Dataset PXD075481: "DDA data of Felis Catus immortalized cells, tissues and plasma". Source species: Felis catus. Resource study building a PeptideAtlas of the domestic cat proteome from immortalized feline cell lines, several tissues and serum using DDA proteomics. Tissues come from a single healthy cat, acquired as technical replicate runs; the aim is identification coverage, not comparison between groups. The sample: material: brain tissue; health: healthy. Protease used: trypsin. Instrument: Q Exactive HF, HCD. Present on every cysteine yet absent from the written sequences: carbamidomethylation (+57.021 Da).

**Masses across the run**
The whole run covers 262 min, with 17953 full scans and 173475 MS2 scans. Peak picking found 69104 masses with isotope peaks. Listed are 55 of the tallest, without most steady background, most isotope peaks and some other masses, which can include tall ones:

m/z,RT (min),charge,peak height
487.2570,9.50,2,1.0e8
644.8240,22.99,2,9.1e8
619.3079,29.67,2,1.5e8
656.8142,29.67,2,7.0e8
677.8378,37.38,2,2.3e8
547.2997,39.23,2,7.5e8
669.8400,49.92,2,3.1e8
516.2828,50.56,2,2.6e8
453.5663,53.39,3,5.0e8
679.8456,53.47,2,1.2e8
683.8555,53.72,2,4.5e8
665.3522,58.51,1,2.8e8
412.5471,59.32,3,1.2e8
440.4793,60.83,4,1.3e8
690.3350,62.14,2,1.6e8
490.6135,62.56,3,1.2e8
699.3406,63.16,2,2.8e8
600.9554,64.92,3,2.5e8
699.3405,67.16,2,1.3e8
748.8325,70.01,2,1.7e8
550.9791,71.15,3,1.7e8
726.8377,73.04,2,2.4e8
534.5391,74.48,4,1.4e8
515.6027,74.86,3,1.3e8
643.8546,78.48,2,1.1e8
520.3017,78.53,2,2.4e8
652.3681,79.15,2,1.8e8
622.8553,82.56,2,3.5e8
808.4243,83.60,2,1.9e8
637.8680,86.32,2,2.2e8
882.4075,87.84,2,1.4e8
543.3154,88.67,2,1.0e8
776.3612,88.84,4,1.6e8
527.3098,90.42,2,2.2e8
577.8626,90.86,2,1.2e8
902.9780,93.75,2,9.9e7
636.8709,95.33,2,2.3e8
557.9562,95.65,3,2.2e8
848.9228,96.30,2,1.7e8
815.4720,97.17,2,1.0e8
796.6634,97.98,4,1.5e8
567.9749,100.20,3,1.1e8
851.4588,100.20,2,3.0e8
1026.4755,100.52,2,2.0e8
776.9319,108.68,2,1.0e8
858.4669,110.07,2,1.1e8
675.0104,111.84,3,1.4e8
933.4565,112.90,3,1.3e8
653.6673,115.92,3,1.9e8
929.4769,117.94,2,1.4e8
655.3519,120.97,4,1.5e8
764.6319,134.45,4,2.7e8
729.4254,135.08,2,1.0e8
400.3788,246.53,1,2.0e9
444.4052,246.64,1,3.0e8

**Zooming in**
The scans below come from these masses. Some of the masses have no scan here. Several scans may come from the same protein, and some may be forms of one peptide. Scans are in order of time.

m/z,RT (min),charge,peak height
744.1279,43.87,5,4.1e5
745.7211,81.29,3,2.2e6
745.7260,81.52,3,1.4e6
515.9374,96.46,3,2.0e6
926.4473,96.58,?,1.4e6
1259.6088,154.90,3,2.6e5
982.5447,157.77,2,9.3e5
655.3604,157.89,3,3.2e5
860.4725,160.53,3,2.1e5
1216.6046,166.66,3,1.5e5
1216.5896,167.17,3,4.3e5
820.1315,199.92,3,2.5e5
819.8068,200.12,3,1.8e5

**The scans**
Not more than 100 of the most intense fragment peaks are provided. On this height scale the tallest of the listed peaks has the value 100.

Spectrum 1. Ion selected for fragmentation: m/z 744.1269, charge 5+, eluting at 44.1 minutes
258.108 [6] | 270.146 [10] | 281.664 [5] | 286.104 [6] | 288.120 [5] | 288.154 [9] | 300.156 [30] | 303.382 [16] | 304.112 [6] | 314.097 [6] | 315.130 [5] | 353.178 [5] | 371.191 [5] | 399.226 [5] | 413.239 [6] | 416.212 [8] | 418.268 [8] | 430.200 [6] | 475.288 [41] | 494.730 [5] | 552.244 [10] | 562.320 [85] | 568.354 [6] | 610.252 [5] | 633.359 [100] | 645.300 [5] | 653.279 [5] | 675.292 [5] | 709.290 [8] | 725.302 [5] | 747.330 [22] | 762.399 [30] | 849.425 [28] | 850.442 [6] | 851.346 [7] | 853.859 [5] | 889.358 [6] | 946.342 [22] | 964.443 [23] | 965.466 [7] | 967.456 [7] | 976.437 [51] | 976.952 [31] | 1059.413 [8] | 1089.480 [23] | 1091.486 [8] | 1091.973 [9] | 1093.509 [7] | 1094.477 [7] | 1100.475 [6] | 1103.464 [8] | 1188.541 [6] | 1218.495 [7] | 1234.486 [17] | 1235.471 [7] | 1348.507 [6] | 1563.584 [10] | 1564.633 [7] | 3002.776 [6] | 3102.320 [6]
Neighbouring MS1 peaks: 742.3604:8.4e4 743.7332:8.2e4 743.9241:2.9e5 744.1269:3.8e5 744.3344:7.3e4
Peptide candidates:
1. SLSESQEDEKDDAVDDPESHHSALEDSEASGGLTK picked at isotope +2 | moderate, 80%
2. SLSESQ[Deamidated]EDEKDDAVDDPESHHSALEDSEASGGLTK picked at isotope +1 | very low, 10%
Deamidation and a 13C precursor both add about 1 Da.
Peaks accounted for, assuming the first:
418.268,y4
475.288,y5
562.320,y6
281.664,y6++
633.359,y7
762.399,y8
849.425,y9
964.443,y10
1093.509,y11
976.437,y19++
1091.486,y21++
288.154,b3
416.212,y9-H2O++
967.456,y19-H2O++
270.146,b3-H2O
709.290,b13-NH3++
258.108,internal QE
286.104,internal SES-H2O
288.120,internal SEA
304.112,internal SES

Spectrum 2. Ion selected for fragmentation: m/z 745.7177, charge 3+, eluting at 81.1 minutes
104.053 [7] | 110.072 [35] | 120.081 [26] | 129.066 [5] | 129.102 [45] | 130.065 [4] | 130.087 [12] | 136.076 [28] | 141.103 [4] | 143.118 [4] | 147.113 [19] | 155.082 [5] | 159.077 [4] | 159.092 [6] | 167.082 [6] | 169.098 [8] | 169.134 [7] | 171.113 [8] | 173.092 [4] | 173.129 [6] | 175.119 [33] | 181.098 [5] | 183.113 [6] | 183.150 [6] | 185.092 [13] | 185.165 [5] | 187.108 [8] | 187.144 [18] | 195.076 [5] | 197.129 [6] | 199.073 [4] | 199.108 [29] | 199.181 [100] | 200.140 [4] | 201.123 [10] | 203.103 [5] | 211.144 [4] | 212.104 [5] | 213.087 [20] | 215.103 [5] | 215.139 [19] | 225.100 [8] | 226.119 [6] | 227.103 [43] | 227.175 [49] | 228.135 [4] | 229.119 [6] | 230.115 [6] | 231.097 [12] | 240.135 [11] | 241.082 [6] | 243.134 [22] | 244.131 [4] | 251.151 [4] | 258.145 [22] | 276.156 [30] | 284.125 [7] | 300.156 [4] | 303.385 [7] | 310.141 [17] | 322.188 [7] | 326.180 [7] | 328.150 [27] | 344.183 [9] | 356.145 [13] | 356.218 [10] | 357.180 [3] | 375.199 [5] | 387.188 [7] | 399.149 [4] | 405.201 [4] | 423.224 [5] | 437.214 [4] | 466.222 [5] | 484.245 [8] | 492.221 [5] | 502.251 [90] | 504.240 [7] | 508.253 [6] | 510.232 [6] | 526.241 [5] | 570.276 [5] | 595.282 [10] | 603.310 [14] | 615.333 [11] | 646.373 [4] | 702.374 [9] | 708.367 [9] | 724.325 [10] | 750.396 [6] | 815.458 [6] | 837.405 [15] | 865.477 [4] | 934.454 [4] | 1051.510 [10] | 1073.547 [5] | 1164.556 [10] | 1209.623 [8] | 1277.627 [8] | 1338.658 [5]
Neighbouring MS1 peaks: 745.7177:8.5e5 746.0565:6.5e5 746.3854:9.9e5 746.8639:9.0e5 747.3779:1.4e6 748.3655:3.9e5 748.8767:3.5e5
Peptide candidates:
1. ILETPETLESADAHLIPEEK | very high, 99%
Peaks accounted for:
147.113,y1
276.156,y2
405.201,y3
203.103,y3++
502.251,y4
615.333,y5
865.477,y7
1209.623,y11
1338.658,y12
227.175,b2
356.218,b3
129.102,y1-H2O
130.087,y1-NH3
258.145,y2-H2O
387.188,y3-H2O
484.245,y4-H2O
199.181,a2
310.141,internal ETP-H2O
322.188,internal AHL
328.150,internal ETP
344.183,internal LET
356.145,internal PEE
437.214,internal DAHL
570.276,internal PETLE
110.072,immonium H

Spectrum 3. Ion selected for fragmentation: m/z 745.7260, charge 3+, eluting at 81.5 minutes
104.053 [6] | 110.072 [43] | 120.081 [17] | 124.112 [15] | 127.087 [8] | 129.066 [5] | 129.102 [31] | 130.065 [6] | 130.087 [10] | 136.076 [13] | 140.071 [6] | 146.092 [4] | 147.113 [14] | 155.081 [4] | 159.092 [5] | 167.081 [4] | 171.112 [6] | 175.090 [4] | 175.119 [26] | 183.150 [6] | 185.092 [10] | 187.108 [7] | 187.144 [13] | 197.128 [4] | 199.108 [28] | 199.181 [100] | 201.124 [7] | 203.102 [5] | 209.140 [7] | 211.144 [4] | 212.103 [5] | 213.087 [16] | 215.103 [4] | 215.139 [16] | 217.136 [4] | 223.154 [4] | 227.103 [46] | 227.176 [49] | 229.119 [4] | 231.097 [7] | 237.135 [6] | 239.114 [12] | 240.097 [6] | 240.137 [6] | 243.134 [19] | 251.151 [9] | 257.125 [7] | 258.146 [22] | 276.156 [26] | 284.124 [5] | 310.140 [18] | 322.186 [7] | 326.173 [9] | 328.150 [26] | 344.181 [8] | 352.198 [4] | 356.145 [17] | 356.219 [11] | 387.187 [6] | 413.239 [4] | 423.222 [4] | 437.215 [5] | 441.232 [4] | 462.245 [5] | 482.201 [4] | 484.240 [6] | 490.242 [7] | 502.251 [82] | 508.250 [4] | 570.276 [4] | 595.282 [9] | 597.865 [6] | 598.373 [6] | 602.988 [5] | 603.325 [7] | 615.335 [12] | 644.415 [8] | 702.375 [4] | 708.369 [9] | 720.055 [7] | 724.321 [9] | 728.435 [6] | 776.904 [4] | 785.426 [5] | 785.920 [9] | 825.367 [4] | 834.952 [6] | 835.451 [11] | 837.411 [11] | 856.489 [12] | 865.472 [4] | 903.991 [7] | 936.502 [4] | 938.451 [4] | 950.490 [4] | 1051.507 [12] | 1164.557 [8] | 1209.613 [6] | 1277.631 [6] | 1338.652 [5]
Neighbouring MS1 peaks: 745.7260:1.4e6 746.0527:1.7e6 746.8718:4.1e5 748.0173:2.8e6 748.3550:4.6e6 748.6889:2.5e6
Same precursor as scan 2 and at about the same time. Shared peaks include that scan's y1, y2, y3++, y4, y5, y7, y11 and y12.
Peptide candidates:
1. ILETPETLESADAHLIPEEK | very high, 99%
Peaks accounted for:
147.113,y1
276.156,y2
203.102,y3++
502.251,y4
615.335,y5
865.472,y7
1209.613,y11
1338.652,y12
776.904,y14++
227.176,b2
356.219,b3
129.102,y1-H2O
130.087,y1-NH3
258.146,y2-H2O
387.187,y3-H2O
484.240,y4-H2O
199.181,a2
310.140,internal ETP-H2O
322.186,internal AHL
326.173,internal LET-H2O
328.150,internal ETP
344.181,internal LET
356.145,internal PEE
437.215,internal DAHL
441.232,internal LETP
570.276,internal PETLE
110.072,immonium H

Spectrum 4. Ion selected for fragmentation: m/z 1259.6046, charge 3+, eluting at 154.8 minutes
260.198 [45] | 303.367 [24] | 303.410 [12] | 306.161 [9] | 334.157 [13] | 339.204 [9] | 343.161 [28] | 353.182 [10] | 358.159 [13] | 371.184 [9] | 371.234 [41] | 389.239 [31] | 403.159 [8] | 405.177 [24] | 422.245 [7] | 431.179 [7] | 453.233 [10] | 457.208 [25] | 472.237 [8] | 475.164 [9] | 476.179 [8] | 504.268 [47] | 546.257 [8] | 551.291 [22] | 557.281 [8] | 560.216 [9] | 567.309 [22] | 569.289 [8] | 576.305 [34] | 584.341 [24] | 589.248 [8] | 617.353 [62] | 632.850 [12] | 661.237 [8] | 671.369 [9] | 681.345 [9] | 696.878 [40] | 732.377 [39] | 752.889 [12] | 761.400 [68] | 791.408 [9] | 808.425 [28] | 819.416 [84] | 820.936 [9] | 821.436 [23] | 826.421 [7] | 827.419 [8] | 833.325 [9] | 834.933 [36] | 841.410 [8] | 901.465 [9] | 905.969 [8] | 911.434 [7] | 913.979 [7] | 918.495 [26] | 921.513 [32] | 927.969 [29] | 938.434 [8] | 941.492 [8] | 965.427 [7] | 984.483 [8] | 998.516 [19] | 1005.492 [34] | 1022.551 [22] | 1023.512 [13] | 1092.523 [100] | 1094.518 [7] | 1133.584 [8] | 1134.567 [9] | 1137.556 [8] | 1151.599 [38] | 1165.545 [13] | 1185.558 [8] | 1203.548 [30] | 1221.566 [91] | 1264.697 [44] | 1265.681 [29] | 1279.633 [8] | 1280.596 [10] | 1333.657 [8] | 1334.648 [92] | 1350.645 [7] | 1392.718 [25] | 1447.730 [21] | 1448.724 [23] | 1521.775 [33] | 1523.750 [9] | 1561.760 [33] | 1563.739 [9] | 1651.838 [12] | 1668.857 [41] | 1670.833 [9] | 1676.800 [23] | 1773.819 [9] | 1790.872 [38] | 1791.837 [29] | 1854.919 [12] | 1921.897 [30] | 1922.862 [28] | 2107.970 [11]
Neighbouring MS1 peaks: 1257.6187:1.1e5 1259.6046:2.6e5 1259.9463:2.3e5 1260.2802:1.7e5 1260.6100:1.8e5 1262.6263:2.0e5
Peptide candidates:
1. KIENVSHLTELQEFWMN[Deamidated]DNLLESWSDLDELK | moderate, 80%
2. KIENVSHLTELQEFWMNDNLLESWSDLDELK picked at isotope +1 | very low, 5%
Deamidation and a 13C precursor both add about 1 Da.
Peaks accounted for, assuming the first:
260.198,y2
389.239,y3
504.268,y4
617.353,y5
732.377,y6
819.416,y7
1005.492,y8
1092.523,y9
1221.566,y10
1334.648,y11
1447.730,y12
1561.760,y13
1676.800,y14
1791.837,y15
1922.862,y16
371.234,b3
584.341,b5
671.369,b6
808.425,b7
921.513,b8
1022.551,b9
1151.599,b10
576.305,b10++
1264.697,b11
632.850,b11++
696.878,b12++
1521.775,b13
761.400,b13++
1668.857,b14
834.933,b14++
1854.919,b15
927.969,b15++
1165.545,b19++
1203.548,y10-H2O
1773.819,y15-H2O
567.309,b5-NH3
791.408,b7-NH3
1133.584,b10-H2O
1134.567,b10-NH3
752.889,b13-NH3++
1651.838,b14-NH3
826.421,b14-NH3++
984.483,b16-H2O++
306.161,internal FW-CO
334.157,internal FW
343.161,internal ENV
358.159,internal LDE
403.159,internal ESW
405.177,internal QEF
431.179,internal SDLD
472.237,internal TELQ
476.179,internal SWSD
1448.724,y12 M+1

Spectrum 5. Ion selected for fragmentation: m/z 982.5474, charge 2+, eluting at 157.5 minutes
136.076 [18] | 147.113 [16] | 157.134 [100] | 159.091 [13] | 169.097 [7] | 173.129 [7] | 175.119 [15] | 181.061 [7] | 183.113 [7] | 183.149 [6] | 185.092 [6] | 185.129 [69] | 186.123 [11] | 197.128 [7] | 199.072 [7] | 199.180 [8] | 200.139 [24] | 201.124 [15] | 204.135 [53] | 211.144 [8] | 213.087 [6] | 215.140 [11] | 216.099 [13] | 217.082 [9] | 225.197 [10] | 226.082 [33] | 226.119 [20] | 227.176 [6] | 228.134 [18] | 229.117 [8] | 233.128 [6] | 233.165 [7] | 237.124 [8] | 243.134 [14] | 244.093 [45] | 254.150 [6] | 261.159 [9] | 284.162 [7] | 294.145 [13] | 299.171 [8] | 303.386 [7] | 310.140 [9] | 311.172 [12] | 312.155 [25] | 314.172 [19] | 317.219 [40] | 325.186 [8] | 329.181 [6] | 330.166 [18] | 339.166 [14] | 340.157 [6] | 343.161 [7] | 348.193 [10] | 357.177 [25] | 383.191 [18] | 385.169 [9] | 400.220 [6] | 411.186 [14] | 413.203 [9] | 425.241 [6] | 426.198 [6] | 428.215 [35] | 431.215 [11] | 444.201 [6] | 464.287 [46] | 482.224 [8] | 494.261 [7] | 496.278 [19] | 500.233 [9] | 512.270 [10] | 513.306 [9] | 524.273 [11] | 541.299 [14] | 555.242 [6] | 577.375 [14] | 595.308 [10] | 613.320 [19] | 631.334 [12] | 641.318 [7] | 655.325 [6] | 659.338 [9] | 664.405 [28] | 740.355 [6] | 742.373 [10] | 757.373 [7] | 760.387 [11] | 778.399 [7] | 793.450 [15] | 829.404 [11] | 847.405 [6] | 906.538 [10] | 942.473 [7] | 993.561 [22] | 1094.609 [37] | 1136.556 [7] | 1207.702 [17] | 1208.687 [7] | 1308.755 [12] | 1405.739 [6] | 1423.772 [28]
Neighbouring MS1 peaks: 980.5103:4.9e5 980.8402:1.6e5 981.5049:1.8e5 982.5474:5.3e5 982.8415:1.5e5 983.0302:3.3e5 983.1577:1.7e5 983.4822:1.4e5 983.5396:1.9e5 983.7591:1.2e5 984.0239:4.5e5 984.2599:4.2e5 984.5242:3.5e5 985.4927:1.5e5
Peptide candidates:
1. AIENIDTLTSLESLFLGK | very high, 99%
Peaks accounted for:
147.113,y1
204.135,y2
317.219,y3
464.287,y4
577.375,y5
664.405,y6
793.450,y7
906.538,y8
993.561,y9
1094.609,y10
1207.702,y11
1308.755,y12
1423.772,y13
185.129,b2
314.172,b3
428.215,b4
541.299,b5
757.373,b7
186.123,y2-H2O
411.186,b4-NH3
524.273,b5-NH3
740.355,b7-NH3
157.134,a2
400.220,a4
513.306,a5
173.129,internal SL-CO
183.113,internal SL-H2O
197.128,internal TL-H2O
199.072,internal DT-H2O
200.139,internal NI-CO
201.124,internal SL
215.140,internal TL
216.099,internal EN-CO
217.082,internal DT
226.082,internal EN-H2O
228.134,internal NI
229.117,internal ID
233.165,internal LF-CO
243.134,internal IE
244.093,internal EN
261.159,internal LF
312.155,internal IDT-H2O
330.166,internal IDT
339.166,internal IEN-H2O
343.161,internal NID
348.193,internal SLF
357.177,internal IEN
431.215,internal DTLT

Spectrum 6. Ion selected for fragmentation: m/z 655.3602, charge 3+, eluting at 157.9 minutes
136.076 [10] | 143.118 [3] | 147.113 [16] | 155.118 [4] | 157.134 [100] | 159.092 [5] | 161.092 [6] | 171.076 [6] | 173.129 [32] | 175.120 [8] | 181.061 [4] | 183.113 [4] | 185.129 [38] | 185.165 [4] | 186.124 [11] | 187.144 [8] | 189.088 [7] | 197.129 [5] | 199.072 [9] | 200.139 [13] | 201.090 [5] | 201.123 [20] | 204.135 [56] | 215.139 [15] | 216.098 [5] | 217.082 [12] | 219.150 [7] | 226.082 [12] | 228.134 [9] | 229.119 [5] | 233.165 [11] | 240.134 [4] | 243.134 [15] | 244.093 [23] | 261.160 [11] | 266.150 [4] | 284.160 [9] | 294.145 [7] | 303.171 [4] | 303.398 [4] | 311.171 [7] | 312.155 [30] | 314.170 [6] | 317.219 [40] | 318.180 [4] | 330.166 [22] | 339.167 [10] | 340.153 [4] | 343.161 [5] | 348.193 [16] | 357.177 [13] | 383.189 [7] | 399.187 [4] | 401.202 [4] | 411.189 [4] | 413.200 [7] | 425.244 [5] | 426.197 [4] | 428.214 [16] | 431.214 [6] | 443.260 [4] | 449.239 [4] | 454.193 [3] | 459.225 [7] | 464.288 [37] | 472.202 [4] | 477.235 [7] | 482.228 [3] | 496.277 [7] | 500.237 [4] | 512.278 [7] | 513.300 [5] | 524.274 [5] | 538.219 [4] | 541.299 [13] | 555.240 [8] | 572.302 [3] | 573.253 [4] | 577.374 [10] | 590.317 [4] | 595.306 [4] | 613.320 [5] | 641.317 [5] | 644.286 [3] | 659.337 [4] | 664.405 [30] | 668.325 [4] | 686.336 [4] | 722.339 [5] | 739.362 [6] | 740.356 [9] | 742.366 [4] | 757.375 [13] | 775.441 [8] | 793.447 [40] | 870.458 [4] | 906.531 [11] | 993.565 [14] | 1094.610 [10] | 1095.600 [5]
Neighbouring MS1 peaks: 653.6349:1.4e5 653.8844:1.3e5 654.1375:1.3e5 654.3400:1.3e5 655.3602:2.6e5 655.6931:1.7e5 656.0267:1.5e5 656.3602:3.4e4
Same neutral mass as scan 5, in a different charge state and at about the same time. The peaks in common include scan 5's y3, y4, y5, y6, y7, y8, y9 and y10.
Peptide candidates:
1. AIENIDTLTSLESLFLGK | very high, 99%
Peaks accounted for:
147.113,y1
204.135,y2
317.219,y3
464.288,y4
577.374,y5
664.405,y6
793.447,y7
906.531,y8
993.565,y9
1094.610,y10
185.129,b2
314.170,b3
428.214,b4
541.299,b5
757.375,b7
870.458,b8
186.124,y2-H2O
775.441,y7-H2O
411.189,b4-NH3
524.274,b5-NH3
739.362,b7-H2O
157.134,a2
161.092,internal TS-CO
171.076,internal TS-H2O
173.129,internal SL-CO
183.113,internal SL-H2O
187.144,internal TL-CO
189.088,internal TS
197.129,internal TL-H2O
199.072,internal DT-H2O
200.139,internal NI-CO
201.123,internal SL
215.139,internal TL
216.098,internal EN-CO
217.082,internal DT
226.082,internal EN-H2O
228.134,internal NI
229.119,internal ID
233.165,internal LF-CO
243.134,internal IE
244.093,internal EN
261.160,internal LF
312.155,internal IDT-H2O
318.180,internal FLG
330.166,internal IDT
339.167,internal IEN-H2O
343.161,internal NID
348.193,internal SLF
357.177,internal IEN
431.214,internal DTLT
472.202,internal ENID
477.235,internal ESLF

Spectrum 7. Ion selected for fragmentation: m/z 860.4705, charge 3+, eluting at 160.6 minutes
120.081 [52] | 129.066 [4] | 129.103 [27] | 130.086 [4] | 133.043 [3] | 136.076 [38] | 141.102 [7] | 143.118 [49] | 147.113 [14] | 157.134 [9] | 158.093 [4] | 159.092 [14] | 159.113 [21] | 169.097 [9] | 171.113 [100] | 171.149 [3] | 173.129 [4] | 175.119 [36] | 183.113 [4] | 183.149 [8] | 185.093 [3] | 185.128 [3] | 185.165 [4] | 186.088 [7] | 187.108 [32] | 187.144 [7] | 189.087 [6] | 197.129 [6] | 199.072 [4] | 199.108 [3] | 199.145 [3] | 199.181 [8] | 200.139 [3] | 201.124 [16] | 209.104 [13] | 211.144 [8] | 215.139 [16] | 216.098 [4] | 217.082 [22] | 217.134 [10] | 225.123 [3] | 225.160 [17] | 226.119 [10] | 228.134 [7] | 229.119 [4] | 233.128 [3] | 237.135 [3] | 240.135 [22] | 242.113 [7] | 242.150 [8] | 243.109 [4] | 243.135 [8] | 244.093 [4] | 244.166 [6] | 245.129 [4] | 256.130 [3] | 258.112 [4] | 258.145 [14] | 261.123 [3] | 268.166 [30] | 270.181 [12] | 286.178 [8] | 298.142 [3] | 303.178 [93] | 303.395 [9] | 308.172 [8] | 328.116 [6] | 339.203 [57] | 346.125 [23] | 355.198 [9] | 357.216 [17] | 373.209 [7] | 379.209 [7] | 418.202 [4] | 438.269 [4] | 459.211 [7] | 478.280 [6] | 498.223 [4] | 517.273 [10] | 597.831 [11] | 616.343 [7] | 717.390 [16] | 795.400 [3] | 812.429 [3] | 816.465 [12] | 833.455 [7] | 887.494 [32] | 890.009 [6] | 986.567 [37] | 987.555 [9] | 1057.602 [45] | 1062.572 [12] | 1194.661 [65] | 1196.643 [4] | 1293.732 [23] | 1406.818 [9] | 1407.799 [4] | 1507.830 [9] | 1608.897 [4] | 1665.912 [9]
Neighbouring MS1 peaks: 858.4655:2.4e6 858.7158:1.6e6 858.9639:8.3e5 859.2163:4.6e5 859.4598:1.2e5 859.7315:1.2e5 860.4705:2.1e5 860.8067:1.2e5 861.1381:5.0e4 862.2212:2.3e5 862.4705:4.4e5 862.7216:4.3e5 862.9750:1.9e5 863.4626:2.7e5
Peptide candidates:
1. VAVSVSEELGTTLVHAVAVTVVDGAR | very high, 99%
Peaks accounted for:
175.119,y1
303.178,y3
418.202,y4
517.273,y5
616.343,y6
717.390,y7
816.465,y8
887.494,y9
986.567,y10
1057.602,y11
1194.661,y12
597.831,y12++
1293.732,y13
1406.818,y14
1608.897,y16
1665.912,y17
890.009,y18++
1062.572,y21++
171.113,b2
270.181,b3
357.216,b4
158.093,y1-NH3
1196.643,y24-NH3++
339.203,b4-H2O
438.269,b5-H2O
143.118,a2
129.066,internal GA
159.113,internal VS-CO
169.097,internal VS-H2O
171.149,internal VV-CO
173.129,internal VT-CO
183.113,internal VT-H2O
187.108,internal VS
187.144,internal TL-CO
189.087,internal SE-CO
197.129,internal TL-H2O
199.072,internal SE-H2O
199.145,internal VV
201.124,internal VT
209.104,internal HA
215.139,internal TL
217.082,internal SE
225.123,internal EL-H2O
237.135,internal VH
240.135,internal AVS-H2O
242.150,internal AVA
243.135,internal EL
244.093,internal DGA
258.145,internal AVS
268.166,internal VSV-H2O
286.178,internal VSV
308.172,internal VHA
328.116,internal SEE-H2O
346.125,internal SEE
373.209,internal VSVS
379.209,internal HAVA
459.211,internal SEEL

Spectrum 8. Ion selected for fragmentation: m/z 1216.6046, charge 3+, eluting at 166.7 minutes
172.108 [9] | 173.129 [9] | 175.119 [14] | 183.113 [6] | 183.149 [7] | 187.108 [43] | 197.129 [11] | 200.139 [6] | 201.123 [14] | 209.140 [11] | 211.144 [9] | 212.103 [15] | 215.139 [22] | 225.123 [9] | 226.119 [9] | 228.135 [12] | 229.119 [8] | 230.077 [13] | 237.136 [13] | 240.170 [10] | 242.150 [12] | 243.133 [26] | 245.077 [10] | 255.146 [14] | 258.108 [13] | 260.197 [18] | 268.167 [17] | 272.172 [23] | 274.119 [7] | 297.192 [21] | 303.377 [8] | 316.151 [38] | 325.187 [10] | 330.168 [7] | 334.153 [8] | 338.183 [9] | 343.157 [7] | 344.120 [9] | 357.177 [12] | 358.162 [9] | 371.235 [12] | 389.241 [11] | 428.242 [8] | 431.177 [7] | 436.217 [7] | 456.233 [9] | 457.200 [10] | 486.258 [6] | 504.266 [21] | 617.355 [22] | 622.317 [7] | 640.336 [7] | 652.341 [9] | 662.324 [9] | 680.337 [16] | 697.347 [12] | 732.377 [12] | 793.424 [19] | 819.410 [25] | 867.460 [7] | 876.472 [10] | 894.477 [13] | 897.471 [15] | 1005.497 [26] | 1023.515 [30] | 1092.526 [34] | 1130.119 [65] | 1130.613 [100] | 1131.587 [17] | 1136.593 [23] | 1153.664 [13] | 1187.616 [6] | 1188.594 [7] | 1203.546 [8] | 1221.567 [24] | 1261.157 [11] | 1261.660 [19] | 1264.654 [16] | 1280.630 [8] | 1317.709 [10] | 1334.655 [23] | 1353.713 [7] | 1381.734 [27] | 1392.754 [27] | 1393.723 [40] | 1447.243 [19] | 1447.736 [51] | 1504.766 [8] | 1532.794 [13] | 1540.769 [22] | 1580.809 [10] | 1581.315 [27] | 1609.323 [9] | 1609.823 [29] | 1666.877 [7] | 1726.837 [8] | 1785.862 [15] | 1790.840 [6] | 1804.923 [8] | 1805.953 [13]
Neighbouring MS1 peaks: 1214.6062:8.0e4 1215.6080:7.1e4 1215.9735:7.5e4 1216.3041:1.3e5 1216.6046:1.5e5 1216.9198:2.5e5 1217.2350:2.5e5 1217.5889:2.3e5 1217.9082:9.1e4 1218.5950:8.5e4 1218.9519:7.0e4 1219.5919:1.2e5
Peptide candidates:
1. IENVSHLTELQEFWMNDNLLESWSDLDELK | high, 90%
Peaks accounted for:
260.197,y2
389.241,y3
504.266,y4
617.355,y5
732.377,y6
819.410,y7
1005.497,y8
1092.526,y9
1221.567,y10
1334.655,y11
1447.736,y12
1790.840,y15
243.133,b2
357.177,b3
680.337,b6
793.424,b7
894.477,b8
1023.515,b9
1136.593,b10
1264.654,b11
1393.723,b12
697.347,b12++
1540.769,b13
1726.837,b14
371.235,y3-H2O
486.258,y4-H2O
1203.546,y10-H2O
225.123,b2-H2O
662.324,b6-H2O
876.472,b8-H2O
215.139,a2
652.341,a6
316.151,internal SDL
330.168,internal LES
338.183,internal SHL
344.120,internal NDN
358.162,internal LDE
431.177,internal SDLD

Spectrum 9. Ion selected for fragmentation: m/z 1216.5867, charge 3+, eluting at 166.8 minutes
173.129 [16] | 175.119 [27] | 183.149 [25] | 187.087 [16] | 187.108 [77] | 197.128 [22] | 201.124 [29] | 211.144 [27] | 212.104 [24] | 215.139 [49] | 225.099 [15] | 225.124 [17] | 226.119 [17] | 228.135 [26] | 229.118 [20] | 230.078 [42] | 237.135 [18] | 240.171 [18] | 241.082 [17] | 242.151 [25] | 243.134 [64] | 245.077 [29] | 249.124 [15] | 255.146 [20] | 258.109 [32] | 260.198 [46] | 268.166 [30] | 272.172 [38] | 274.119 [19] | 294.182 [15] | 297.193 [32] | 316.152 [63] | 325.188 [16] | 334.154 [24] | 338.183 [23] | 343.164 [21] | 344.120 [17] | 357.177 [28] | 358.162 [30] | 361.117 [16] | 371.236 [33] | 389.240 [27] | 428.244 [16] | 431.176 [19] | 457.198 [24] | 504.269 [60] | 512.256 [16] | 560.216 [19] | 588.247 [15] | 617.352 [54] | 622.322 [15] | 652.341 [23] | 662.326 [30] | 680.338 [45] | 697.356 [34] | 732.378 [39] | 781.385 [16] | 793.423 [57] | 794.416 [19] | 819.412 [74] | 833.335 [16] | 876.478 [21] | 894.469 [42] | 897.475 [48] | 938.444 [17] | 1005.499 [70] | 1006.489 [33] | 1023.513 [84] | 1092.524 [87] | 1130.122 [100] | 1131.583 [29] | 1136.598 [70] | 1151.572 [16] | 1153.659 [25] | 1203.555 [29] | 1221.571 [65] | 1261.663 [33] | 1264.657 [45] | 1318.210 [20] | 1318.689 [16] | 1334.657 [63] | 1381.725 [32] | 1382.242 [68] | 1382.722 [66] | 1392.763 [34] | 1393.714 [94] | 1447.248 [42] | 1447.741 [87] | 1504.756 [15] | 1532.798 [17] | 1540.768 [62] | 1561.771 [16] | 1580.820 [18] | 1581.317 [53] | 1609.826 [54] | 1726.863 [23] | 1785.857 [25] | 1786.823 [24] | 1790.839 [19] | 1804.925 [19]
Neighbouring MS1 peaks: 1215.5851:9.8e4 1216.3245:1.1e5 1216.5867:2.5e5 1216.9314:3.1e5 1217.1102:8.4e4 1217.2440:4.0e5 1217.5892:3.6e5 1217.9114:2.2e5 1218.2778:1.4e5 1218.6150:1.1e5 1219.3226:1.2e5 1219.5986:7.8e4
The same precursor as scan 8 and at about the same time. Recurring here: that scan's y6, y7, y8, y9, y10, y11, y12 and y15.
Peptide candidates:
1. IENVSHLTELQEFWMNDNLLESWSDLDELK | very high, 99%
Peaks accounted for:
260.198,y2
389.240,y3
504.269,y4
617.352,y5
732.378,y6
819.412,y7
1005.499,y8
1092.524,y9
1221.571,y10
1334.657,y11
1447.741,y12
1561.771,y13
781.385,y13++
1790.839,y15
243.134,b2
357.177,b3
680.338,b6
793.423,b7
894.469,b8
1023.513,b9
512.256,b9++
1136.598,b10
1264.657,b11
1393.714,b12
697.356,b12++
1540.768,b13
1726.863,b14
371.236,y3-H2O
1203.555,y10-H2O
225.124,b2-H2O
662.326,b6-H2O
1006.489,b9-NH3
215.139,a2
652.341,a6
187.108,internal VS
201.124,internal DL-CO
225.099,internal SH
228.135,internal NL
229.118,internal DL
230.078,internal ND
242.151,internal LQ
245.077,internal DE
258.109,internal QE
274.119,internal SW
316.152,internal SDL
334.154,internal FW
338.183,internal SHL
343.164,internal ENV
344.120,internal NDN
358.162,internal LDE
361.117,internal MND
431.176,internal SDLD

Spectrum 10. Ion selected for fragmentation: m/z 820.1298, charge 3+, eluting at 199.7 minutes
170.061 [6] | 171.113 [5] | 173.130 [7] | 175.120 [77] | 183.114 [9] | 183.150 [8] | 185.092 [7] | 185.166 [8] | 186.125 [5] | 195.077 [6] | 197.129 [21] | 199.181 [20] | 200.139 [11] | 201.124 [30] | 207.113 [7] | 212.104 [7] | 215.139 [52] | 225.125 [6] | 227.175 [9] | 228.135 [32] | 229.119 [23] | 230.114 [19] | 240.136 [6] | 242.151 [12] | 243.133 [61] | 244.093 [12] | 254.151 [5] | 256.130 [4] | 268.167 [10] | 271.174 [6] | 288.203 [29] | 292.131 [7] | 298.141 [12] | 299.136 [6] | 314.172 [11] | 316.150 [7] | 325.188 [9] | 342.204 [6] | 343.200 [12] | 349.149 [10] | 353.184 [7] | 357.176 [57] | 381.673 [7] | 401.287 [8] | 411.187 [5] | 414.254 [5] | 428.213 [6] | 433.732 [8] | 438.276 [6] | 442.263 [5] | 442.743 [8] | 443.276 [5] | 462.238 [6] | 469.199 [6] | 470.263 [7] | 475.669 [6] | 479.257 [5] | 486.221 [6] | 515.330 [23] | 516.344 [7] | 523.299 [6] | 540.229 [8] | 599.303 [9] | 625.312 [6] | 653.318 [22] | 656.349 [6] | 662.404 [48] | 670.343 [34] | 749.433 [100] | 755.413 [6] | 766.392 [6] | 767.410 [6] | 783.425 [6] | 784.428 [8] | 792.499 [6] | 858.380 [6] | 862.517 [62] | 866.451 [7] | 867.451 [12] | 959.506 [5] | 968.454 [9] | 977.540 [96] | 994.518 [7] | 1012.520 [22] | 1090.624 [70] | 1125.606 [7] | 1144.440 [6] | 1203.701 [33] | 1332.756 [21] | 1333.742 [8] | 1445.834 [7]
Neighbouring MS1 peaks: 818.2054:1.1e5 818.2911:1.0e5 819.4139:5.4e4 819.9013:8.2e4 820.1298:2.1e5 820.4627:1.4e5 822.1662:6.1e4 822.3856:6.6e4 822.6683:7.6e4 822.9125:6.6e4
Peptide candidates:
1. IENLEALTQLEILDISFNLLR picked at isotope +1 | very high, 99%
Peaks accounted for:
175.120,y1
288.203,y2
401.287,y3
515.330,y4
662.404,y5
749.433,y6
862.517,y7
977.540,y8
1090.624,y9
1203.701,y10
1332.756,y11
1445.834,y12
243.133,b2
357.176,b3
470.263,b4
599.303,b5
670.343,b6
783.425,b7
1012.520,b9
1125.606,b10
271.174,y2-NH3
225.125,b2-H2O
653.318,b6-NH3
766.392,b7-NH3
866.451,b8-H2O
867.451,b8-NH3
994.518,b9-H2O
215.139,a2
442.263,a4
173.130,internal IS-CO
183.114,internal IS-H2O
199.181,internal IL-CO
200.139,internal NL-CO
201.124,internal IS
212.104,internal TQ-H2O
227.175,internal IL
228.135,internal NL
229.119,internal LD
230.114,internal TQ
242.151,internal QL
244.093,internal EN
298.141,internal DIS-H2O
314.172,internal LEA
316.150,internal DIS
325.188,internal LTQ-H2O
342.204,internal ILD
343.200,internal LTQ
349.149,internal SFN
428.213,internal NLEA
462.238,internal ISFN
486.221,internal ENLE
784.428,b7 M+1

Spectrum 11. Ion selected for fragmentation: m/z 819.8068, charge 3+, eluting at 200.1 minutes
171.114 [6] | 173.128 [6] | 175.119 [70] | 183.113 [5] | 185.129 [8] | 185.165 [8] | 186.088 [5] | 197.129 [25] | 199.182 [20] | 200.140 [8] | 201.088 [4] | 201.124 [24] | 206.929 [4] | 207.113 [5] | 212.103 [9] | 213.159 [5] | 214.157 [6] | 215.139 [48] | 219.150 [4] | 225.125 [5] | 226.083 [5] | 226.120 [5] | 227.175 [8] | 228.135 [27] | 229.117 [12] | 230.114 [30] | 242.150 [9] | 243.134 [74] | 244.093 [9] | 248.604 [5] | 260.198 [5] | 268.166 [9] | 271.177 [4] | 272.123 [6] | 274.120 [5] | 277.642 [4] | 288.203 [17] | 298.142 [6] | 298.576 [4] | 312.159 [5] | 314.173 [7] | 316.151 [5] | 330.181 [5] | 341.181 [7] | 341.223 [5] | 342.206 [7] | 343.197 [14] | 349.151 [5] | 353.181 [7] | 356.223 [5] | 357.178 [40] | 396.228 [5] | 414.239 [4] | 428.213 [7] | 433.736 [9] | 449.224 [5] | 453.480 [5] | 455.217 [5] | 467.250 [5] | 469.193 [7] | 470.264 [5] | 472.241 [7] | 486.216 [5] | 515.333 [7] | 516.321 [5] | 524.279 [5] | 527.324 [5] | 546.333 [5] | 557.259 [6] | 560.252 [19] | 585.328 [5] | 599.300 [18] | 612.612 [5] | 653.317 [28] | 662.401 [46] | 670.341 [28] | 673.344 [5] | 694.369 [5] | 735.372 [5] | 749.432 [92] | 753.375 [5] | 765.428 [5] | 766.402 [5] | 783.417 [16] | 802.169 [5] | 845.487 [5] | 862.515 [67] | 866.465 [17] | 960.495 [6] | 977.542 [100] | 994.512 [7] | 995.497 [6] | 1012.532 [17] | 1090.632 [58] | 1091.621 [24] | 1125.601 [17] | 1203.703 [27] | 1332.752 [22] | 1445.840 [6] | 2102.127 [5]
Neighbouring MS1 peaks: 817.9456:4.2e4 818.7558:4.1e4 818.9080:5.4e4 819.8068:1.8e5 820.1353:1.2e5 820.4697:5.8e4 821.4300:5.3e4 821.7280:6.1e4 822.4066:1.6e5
Peptide candidates:
1. IENLEALTQLEILDISFNLLR | very high, 99%
Peaks accounted for:
175.119,y1
288.203,y2
515.333,y4
662.401,y5
749.432,y6
862.515,y7
977.542,y8
1090.632,y9
1203.703,y10
1332.752,y11
1445.840,y12
243.134,b2
357.178,b3
470.264,b4
599.300,b5
670.341,b6
783.417,b7
1012.532,b9
1125.601,b10
271.177,y2-NH3
845.487,y7-NH3
225.125,b2-H2O
653.317,b6-NH3
766.402,b7-NH3
866.465,b8-H2O
994.512,b9-H2O
995.497,b9-NH3
215.139,a2
173.128,internal IS-CO
183.113,internal IS-H2O
185.129,internal AL
199.182,internal IL-CO
200.140,internal NL-CO
201.088,internal EA
201.124,internal IS
212.103,internal TQ-H2O
214.157,internal QL-CO
226.083,internal EN-H2O
227.175,internal IL
228.135,internal NL
229.117,internal LD
230.114,internal TQ
242.150,internal QL
244.093,internal EN
298.142,internal DIS-H2O
314.173,internal LEA
316.151,internal DIS
343.197,internal LTQ
349.151,internal SFN
428.213,internal NLEA
472.241,internal TQLE

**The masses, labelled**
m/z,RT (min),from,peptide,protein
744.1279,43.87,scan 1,SLSESQEDEKDDAVDDPESHHSALEDSEASGGLTK picked at isotope +2 (uncertain),AKAP12
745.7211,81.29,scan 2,ILETPETLESADAHLIPEEK,AKAP12
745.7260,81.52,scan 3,ILETPETLESADAHLIPEEK,AKAP12
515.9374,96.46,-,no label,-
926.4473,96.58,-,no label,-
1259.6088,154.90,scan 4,KIENVSHLTELQEFWMN[Deamidated]DNLLESWSDLDELK (uncertain),PPP1R7
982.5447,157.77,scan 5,AIENIDTLTSLESLFLGK,PPP1R7
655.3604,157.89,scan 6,AIENIDTLTSLESLFLGK,PPP1R7
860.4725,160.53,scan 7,VAVSVSEELGTTLVHAVAVTVVDGAR,AKAP12
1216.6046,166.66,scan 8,IENVSHLTELQEFWMNDNLLESWSDLDELK,PPP1R7
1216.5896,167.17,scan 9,IENVSHLTELQEFWMNDNLLESWSDLDELK,PPP1R7
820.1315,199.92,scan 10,IENLEALTQLEILDISFNLLR picked at isotope +1,PPP1R7
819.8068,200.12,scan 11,IENLEALTQLEILDISFNLLR,PPP1R7

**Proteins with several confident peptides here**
- Scans 1, 2, 3 and 7: 3 peptides of A kinase-anchoring proteins AKAP-5 and AKAP-12 calmodulin (CaM)-binding domain-containing protein (AKAP12, A0ABI7Y1Y1). These scans cover residues 770-795, 1334-1353 and 1584-1618 of its 1675 residues.
- Scans 4, 5, 6, 8, 9, 10 and 11: 4 peptides of Protein phosphatase 1 regulatory subunit 7 (PPP1R7, A0ABI7XGP7). These scans cover residues 129-149, 194-211 and 282-312 of its 354 residues.